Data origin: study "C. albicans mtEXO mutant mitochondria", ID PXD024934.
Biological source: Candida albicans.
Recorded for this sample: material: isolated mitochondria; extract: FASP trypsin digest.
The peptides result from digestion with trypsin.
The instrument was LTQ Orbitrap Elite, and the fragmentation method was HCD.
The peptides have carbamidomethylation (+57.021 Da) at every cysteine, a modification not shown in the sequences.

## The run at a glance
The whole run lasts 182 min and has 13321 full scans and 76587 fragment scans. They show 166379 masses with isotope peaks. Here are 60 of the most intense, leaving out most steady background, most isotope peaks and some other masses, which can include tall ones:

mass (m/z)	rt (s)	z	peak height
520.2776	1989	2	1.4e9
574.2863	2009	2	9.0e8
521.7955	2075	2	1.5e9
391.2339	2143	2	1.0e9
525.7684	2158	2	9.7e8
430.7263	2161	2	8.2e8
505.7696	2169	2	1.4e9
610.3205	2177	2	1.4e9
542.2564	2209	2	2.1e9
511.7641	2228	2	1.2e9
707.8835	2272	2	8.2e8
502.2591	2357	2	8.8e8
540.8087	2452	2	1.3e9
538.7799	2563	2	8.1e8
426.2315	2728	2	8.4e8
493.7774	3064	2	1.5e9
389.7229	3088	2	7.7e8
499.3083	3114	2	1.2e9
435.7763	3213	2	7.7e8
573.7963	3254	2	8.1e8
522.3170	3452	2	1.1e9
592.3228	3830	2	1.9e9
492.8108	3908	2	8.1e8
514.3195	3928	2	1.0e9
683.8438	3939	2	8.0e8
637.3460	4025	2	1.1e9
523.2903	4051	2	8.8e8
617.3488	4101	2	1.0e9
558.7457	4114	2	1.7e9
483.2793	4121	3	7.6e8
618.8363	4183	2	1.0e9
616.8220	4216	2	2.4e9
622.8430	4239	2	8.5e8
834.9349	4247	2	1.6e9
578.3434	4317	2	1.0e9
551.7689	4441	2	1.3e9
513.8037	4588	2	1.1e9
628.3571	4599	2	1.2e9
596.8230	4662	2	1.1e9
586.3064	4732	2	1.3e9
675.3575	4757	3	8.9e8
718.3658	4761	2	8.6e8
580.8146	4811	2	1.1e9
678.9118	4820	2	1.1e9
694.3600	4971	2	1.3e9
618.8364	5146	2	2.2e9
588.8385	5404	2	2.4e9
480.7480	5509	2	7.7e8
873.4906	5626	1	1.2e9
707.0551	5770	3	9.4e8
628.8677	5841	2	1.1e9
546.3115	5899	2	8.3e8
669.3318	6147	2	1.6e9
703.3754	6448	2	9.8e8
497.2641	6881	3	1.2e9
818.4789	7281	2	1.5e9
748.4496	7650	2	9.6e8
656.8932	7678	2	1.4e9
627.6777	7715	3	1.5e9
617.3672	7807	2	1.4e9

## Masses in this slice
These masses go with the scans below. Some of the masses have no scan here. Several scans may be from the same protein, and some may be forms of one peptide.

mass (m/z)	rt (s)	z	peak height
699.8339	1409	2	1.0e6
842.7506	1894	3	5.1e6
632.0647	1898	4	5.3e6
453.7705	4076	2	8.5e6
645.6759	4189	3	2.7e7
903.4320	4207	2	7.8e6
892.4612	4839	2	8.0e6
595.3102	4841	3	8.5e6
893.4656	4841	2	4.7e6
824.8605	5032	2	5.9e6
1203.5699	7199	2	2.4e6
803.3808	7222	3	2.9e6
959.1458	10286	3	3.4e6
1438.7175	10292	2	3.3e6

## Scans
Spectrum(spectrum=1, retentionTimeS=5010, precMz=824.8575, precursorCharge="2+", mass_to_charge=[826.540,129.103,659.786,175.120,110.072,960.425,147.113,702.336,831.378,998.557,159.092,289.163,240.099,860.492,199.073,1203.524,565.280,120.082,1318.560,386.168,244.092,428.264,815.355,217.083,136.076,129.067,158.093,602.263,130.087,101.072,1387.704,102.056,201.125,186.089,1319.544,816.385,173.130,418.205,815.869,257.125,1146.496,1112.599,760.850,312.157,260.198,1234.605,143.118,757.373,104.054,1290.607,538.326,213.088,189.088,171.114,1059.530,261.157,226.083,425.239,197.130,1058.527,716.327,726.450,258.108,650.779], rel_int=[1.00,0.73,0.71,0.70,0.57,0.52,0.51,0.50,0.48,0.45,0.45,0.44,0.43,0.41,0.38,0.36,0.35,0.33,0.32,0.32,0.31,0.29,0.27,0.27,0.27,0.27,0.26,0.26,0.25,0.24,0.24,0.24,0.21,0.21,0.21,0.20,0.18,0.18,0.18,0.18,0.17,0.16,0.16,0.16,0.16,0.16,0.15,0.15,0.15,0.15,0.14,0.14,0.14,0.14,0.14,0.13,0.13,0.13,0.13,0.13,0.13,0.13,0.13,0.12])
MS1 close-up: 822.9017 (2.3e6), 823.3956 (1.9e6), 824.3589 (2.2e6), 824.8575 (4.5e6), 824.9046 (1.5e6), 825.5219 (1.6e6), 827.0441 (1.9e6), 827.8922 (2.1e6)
Peptide call: ESLDGWEEHFENR at M+1
Match confidence: 0.99
From: Dap1p (DAP1, Q5A6R5)
Peak annotations: a1 at 102.056, H immonium at 110.072, F immonium at 120.082, y1-NH3 at 158.093, W immonium at 159.092, internal-SL-CO at 173.130, y1 at 175.120, a2 at 189.088, b2-H2O at 199.073, internal-SL at 201.125, b2 at 217.083, internal-EN-H2O at 226.083, internal-EN at 244.092, y2 at 289.163, b3-H2O at 312.157, y3 at 418.205, y4 at 565.280, y9(2+) at 602.263, y10-H2O(2+) at 650.779, y10(2+) at 659.786, y5 at 702.336, y11(2+) at 716.327, prec-H2O(2+) at 815.355, y6 at 831.378, y7 at 960.425, y8 at 1146.496, y9 at 1203.524, y10 at 1318.560

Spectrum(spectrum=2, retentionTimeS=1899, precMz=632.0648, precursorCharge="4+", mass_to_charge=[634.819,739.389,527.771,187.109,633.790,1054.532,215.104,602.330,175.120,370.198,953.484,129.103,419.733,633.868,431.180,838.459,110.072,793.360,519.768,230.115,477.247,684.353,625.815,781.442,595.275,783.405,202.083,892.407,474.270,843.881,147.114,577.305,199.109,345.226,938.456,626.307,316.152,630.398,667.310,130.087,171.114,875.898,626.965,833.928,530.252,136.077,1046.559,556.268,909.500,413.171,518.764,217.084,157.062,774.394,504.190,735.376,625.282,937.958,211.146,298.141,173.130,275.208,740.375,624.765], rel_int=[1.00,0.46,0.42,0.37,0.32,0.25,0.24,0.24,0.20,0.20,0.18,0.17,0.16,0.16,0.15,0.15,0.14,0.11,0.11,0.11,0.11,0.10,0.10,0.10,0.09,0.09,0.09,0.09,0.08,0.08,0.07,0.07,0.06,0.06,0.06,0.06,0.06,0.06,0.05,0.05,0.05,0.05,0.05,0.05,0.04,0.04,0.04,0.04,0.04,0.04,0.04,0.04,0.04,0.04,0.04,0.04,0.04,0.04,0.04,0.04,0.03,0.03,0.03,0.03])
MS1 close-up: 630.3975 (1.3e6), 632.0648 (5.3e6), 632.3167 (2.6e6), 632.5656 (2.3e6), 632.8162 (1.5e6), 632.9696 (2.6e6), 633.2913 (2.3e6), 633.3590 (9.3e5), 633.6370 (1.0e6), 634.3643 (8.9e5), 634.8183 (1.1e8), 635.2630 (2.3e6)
Peptide call: SNSNSANALTPTPSHHQPAHSITR
Match confidence: 0.90
From: Sphingolipid homeostasis protein (ORM1, Q5A8J7)
Peak annotations: H immonium at 110.072, y1 at 175.120, b2 at 202.083, y12(2+) at 684.353, y14-H2O(2+) at 774.394, y7 at 781.442, y14(2+) at 783.405, y15(2+) at 833.928, y8 at 909.500, y9 at 1046.559

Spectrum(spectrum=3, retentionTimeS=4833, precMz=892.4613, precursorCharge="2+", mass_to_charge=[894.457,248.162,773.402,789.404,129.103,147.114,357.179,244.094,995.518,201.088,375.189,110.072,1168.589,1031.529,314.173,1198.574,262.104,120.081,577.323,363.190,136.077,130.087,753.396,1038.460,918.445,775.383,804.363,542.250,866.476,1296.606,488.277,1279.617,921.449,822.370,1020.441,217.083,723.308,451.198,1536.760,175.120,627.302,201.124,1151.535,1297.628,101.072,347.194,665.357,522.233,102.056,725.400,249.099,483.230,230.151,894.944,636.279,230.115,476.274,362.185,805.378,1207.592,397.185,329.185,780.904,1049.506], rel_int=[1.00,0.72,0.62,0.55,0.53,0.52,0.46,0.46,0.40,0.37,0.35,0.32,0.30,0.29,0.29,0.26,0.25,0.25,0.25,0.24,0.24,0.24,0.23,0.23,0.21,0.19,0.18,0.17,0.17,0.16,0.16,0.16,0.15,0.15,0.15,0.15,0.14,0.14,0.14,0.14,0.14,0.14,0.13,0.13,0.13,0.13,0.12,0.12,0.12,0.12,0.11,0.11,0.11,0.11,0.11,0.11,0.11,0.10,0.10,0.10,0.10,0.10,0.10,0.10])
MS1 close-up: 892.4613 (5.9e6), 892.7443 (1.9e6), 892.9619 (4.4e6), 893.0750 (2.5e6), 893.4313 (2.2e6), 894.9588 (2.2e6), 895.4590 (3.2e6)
Peptide call: SSSLIQHLEPDTLDTK
Match confidence: 0.99
From: Sphingolipid homeostasis protein (ORM1, Q5A8J7)
Peak annotations: Q immonium at 101.072, E immonium at 102.056, H immonium at 110.072, y1-H2O at 129.103, y1-NH3 at 130.087, y1 at 147.114, internal-SL at 201.124, internal-DT at 217.083, y2-H2O at 230.151, b3-H2O at 244.094, y2 at 248.162, b3 at 262.104, a4 at 347.194, b4-H2O at 357.179, y3 at 363.190, b4 at 375.189, y4 at 476.274, b5 at 488.277, internal-PDTLD at 542.250, y5 at 577.323, a7 at 725.400, b7 at 753.396, y7 at 789.404, b8 at 866.476, y8 at 918.445, b9 at 995.518, y9 at 1031.529, y10 at 1168.589, b11 at 1207.592, y11-NH3 at 1279.617, b14 at 1536.760

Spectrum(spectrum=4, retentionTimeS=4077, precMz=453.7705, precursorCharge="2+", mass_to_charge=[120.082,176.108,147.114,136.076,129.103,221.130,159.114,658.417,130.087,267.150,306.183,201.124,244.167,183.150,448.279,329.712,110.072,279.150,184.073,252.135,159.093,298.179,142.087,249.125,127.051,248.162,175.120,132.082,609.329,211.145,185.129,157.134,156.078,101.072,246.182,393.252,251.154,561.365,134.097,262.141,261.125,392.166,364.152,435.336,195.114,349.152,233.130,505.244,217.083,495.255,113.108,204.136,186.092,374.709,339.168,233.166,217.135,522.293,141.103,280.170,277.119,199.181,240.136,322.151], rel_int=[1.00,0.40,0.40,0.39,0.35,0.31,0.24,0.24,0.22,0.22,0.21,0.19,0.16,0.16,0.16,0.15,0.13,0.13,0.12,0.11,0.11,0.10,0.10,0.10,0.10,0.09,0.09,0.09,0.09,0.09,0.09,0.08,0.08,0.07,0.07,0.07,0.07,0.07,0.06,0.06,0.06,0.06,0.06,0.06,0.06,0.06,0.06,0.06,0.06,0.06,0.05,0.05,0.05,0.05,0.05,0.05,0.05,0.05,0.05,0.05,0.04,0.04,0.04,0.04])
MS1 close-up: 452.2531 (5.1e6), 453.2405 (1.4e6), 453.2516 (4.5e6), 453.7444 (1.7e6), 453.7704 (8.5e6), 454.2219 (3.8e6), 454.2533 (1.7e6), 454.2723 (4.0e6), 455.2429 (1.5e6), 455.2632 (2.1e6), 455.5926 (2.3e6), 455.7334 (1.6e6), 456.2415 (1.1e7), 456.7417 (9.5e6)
Peptide call: FTPISLTK
Match confidence: 0.99
From: Dap1p (DAP1, Q5A6R5)
Peak annotations: F immonium at 120.082, y1-H2O at 129.103, y1-NH3 at 130.087, y1 at 147.114, a2 at 221.130, y2 at 248.162, b2 at 249.125, internal-PIS at 298.179, y6(2+) at 329.712, y4 at 448.279, y5 at 561.365, y6 at 658.417

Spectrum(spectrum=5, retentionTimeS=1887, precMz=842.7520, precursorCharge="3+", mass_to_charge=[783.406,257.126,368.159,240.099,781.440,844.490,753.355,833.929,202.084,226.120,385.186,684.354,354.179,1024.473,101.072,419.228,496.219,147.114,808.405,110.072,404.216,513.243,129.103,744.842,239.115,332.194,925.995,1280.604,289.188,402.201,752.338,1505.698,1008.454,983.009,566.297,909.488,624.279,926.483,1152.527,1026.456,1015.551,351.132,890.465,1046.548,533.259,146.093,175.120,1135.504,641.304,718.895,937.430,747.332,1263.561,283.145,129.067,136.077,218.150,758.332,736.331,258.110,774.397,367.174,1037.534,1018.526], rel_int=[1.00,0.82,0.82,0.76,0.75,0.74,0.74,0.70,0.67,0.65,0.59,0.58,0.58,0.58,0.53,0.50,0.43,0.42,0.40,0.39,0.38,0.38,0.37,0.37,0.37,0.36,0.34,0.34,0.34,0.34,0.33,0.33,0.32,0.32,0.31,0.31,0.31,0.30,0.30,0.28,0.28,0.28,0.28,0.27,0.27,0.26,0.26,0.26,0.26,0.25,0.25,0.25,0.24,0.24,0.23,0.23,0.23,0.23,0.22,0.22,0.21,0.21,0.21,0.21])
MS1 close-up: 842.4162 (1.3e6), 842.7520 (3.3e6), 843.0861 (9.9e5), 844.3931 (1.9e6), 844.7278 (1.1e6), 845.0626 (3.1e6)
Peptide call: SNSNSANALTPTPSHHQPAHSITR at M+1
Match confidence: 0.98
From: Sphingolipid homeostasis protein (ORM1, Q5A8J7)
Peak annotations: Q immonium at 101.072, H immonium at 110.072, y1 at 175.120, b2 at 202.084, internal-ANA at 257.126, y12(2+) at 684.354, y14-H2O(2+) at 774.397, y7 at 781.440, y14(2+) at 783.406, y15(2+) at 833.929, y16(2+) at 890.465, y8 at 909.488, y17(2+) at 925.995, y18(2+) at 983.009, y19(2+) at 1018.526, y9 at 1046.548

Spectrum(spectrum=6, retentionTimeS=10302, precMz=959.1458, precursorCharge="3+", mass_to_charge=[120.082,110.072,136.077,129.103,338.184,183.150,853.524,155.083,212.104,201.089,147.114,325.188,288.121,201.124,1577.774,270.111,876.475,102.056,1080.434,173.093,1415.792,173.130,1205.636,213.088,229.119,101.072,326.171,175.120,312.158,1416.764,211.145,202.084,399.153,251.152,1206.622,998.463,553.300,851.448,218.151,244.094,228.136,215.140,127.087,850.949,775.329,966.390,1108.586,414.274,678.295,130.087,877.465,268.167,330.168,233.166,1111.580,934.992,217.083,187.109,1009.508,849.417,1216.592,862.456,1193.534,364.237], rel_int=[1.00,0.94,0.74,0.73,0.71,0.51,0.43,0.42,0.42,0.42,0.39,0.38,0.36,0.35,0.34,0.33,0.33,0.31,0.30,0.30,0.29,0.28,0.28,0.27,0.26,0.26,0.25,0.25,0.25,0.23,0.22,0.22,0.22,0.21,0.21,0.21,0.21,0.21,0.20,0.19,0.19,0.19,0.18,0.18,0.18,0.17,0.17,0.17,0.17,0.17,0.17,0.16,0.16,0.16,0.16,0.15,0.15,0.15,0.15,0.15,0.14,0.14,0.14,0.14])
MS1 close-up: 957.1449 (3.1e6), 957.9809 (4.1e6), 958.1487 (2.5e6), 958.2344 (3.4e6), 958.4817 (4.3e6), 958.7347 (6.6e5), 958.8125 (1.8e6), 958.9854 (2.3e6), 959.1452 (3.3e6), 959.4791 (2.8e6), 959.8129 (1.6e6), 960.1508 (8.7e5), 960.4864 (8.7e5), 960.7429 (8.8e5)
Peptide call: NSFDPDVLTDINEPIDTLTDLTAVEK
Match confidence: 0.60
From: Dap1p (DAP1, Q5A6R5), if the peptide is right
Peak annotations: E immonium at 102.056, F immonium at 120.082, y1-H2O at 129.103, y1-NH3 at 130.087, y1 at 147.114, b2 at 202.084, b7 at 775.329, y8 at 876.475, y16-H2O(2+) at 877.465, y17-H2O(2+) at 934.992, y11 at 1205.636, y22(2+) at 1206.622

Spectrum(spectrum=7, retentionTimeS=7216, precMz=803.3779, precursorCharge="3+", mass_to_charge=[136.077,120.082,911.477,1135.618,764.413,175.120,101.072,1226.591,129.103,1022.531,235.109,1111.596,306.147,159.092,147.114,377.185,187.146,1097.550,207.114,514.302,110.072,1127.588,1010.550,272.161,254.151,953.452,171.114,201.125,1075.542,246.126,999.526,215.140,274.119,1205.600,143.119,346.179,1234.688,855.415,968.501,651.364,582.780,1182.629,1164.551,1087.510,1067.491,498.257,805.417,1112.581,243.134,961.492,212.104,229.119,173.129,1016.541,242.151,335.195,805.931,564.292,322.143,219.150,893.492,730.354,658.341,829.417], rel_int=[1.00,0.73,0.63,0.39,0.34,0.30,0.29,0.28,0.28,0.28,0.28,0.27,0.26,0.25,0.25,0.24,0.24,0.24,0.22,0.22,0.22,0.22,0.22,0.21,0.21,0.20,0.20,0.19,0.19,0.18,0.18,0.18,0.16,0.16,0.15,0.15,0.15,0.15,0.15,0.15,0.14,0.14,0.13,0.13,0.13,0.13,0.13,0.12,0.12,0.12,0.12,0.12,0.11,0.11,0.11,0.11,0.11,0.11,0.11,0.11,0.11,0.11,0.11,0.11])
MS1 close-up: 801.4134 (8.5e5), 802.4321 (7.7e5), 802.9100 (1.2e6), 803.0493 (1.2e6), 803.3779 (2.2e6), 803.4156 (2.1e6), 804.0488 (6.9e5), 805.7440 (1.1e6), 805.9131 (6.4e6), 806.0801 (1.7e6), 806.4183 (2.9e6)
Peptide call: VFDVTQGGAFYGPGGPYENFAGR at M+2
Match confidence: 0.30
Not ruled out: VFDVTQ[Deamidated]GGAFYGPGGPYENFAGR at M+1, 0.30
The extra dalton could be deamidation or an isotope peak.
From: Dap1p (DAP1, Q5A6R5), if the peptide is right
Peak annotations for the leading candidate: Q immonium at 101.072, F immonium at 120.082, Y immonium at 136.077, y1 at 175.120, internal-GPG at 212.104, a2 at 219.150, y5 at 564.292, y11(2+) at 582.780, y8 at 953.452, y10 at 1067.491, y11 at 1164.551

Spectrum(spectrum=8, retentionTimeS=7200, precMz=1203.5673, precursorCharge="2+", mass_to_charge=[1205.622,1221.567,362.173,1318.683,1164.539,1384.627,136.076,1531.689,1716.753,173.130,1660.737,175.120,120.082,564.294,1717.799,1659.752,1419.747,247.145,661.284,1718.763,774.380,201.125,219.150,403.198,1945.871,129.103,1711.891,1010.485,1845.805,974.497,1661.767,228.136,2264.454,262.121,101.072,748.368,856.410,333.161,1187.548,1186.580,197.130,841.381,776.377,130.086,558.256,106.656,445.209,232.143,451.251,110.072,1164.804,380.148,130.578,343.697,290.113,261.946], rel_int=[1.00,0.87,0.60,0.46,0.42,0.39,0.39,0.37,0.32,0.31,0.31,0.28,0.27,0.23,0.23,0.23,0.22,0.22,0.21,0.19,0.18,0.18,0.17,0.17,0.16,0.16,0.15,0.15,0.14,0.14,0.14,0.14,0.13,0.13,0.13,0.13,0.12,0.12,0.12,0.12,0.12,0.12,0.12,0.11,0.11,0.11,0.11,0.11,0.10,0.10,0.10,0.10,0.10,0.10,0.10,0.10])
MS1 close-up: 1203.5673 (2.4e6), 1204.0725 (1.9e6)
Peptide call: VFDVTQGGAFYGPGGPYENFAGR
Match confidence: 0.99
From: Dap1p (DAP1, Q5A6R5)
Peak annotations: Q immonium at 101.072, F immonium at 120.082, Y immonium at 136.076, internal-VT-CO at 173.130, y1 at 175.120, internal-VT at 201.125, a2 at 219.150, y2 at 232.143, b2 at 247.145, internal-NF at 262.121, b3 at 362.173, y5 at 564.294, y7 at 856.410, y9 at 1010.485, y11 at 1164.539, y12 at 1221.567, y13 at 1384.627, y14 at 1531.689, y16 at 1659.752, y17 at 1716.753, y19 at 1945.871

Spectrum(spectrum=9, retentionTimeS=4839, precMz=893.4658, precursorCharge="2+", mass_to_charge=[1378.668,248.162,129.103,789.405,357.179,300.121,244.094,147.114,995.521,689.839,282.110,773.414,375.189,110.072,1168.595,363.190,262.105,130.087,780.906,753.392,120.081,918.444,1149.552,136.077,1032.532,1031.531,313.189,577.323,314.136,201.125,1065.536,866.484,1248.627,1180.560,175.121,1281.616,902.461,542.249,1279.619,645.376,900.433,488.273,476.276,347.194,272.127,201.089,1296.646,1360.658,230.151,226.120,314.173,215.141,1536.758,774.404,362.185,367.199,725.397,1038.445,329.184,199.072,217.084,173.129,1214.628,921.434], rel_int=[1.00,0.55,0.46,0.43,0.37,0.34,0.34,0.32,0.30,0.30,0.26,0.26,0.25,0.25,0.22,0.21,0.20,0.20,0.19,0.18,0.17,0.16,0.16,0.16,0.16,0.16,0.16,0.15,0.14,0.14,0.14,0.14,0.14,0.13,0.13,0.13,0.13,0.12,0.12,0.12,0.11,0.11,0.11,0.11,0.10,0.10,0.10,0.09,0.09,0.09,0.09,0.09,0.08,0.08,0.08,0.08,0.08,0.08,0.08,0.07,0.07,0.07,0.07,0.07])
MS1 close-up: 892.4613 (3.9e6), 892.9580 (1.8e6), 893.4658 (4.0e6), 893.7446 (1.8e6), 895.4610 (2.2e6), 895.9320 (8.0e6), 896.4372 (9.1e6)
Peptide call: SSSLIQHLEPDTLDTK at M+2
Match confidence: 0.99
From: Sphingolipid homeostasis protein (ORM1, Q5A8J7)
Peak annotations: H immonium at 110.072, y1-H2O at 129.103, y1-NH3 at 130.087, y1 at 147.114, internal-SL-CO at 173.129, internal-DT-H2O at 199.072, internal-SL at 201.125, internal-TL at 215.141, internal-DT at 217.084, y2-H2O at 230.151, b3-H2O at 244.094, y2 at 248.162, b3 at 262.105, internal-PDT at 314.136, a4 at 347.194, b4-H2O at 357.179, y3 at 363.190, b4 at 375.189, y4 at 476.276, b5 at 488.273, internal-PDTLD at 542.249, y5 at 577.323, a7 at 725.397, b7 at 753.392, y7 at 789.405, b8 at 866.484, y8-H2O at 900.433, y8 at 918.444, b9 at 995.521, y9 at 1031.531, y9 13C at 1032.532, y10 at 1168.595, y11-NH3 at 1279.619, y11 at 1296.646, b14 at 1536.758

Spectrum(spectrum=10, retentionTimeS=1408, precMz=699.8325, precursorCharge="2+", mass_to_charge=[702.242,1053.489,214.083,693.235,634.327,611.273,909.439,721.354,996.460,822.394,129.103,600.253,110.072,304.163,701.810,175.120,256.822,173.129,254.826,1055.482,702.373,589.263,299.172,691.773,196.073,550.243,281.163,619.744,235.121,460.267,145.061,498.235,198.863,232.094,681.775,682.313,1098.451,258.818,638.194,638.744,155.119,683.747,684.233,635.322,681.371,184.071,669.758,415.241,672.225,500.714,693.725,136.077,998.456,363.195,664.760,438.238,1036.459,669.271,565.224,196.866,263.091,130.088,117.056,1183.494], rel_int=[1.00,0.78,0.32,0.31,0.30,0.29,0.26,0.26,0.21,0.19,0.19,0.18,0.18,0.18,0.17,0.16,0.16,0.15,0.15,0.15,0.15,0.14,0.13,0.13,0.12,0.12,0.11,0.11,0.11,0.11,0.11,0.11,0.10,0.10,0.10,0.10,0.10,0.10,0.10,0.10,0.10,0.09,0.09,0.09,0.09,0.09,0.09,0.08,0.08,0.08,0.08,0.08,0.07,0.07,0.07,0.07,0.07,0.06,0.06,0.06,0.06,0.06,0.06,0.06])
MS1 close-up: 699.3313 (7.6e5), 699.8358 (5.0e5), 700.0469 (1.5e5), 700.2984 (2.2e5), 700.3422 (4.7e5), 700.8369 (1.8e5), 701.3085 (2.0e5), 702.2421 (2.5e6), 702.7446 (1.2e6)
Peptide call: GSSIGSSTSPSSSTR at M+1
Match confidence: 0.99
From: Sphingolipid homeostasis protein (ORM1, Q5A8J7)
Peak annotations: b2 at 145.061, y1 at 175.120, b3-H2O at 214.083, b3 at 232.094, y3 at 363.195, y6 at 634.327, y7 at 721.354, y8 at 822.394, y9 at 909.439, y10 at 996.460, y11-NH3 at 1036.459, y11 at 1053.489

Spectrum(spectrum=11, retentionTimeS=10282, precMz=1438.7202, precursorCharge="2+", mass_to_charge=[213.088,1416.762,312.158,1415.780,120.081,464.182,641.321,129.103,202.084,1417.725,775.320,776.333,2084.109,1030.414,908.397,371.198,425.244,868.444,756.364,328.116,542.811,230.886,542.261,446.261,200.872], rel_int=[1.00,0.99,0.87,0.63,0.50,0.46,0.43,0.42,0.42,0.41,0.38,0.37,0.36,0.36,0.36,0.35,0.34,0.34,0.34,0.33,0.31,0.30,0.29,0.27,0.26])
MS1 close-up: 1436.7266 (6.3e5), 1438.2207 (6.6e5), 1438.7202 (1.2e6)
Peptide call: NSFDPDVLTDINEPIDTLTDLTAVEK at M+1
Match confidence: 0.60
From: Dap1p (DAP1, Q5A6R5), if the peptide is right
Peak annotations: F immonium at 120.081, y1-H2O at 129.103, b2 at 202.084, internal-PDV at 312.158, internal-DPD at 328.116, internal-PDVL at 425.244, y4 at 446.261, b4 at 464.182, internal-PDVLTD at 641.321, b7 at 775.320, y13 at 1415.780, y19-NH3 at 2084.109

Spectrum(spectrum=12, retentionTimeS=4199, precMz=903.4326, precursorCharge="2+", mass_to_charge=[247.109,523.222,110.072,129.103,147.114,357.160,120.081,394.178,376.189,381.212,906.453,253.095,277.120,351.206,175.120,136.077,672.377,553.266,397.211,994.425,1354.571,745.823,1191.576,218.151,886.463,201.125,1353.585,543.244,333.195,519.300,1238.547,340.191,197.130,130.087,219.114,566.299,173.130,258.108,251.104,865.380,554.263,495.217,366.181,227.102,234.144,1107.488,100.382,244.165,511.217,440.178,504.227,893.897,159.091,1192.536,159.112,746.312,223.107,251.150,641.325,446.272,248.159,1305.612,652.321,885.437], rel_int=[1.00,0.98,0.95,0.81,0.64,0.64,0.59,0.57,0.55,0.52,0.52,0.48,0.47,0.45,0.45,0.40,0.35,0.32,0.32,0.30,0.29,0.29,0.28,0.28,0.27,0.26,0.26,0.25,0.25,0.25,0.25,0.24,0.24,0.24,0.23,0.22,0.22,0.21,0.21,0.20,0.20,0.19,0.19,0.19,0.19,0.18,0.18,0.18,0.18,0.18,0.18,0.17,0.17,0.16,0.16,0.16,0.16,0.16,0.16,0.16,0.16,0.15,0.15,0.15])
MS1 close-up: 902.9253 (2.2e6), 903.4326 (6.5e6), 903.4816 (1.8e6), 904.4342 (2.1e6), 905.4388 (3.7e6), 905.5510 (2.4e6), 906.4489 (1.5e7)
Peptide call: unidentified

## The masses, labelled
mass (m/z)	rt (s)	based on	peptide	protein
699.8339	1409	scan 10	GSSIGSSTSPSSSTR at M+1	ORM1
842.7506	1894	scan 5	SNSNSANALTPTPSHHQPAHSITR at M+1	ORM1
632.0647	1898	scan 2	SNSNSANALTPTPSHHQPAHSITR	ORM1
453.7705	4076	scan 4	FTPISLTK	DAP1
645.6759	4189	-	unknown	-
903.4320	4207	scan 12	unknown	-
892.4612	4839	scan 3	SSSLIQHLEPDTLDTK	ORM1
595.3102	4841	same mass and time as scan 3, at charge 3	SSSLIQHLEPDTLDTK	ORM1
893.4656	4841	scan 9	SSSLIQHLEPDTLDTK at M+2	ORM1
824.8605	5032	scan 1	ESLDGWEEHFENR at M+1	DAP1
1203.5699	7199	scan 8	VFDVTQGGAFYGPGGPYENFAGR	DAP1
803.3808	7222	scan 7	VFDVTQGGAFYGPGGPYENFAGR at M+2 (only a guess)	DAP1, if the peptide is right
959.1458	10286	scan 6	NSFDPDVLTDINEPIDTLTDLTAVEK (uncertain)	DAP1, if the peptide is right
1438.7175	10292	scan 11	NSFDPDVLTDINEPIDTLTDLTAVEK at M+1 (uncertain)	DAP1, if the peptide is right

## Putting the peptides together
- Scans 1, 4 and 8: 3 peptides of Dap1p (DAP1, Q5A6R5). These scans cover residues 45-52, 69-91 and 126-138 of its 155 residues. Scans 6, 7 and 11 may belong here too.
- Scans 2, 3, 5, 9 and 10: 3 peptides of Sphingolipid homeostasis protein (ORM1, Q5A8J7). These scans cover residues 63-77, 80-103 and 107-122 of its 268 residues.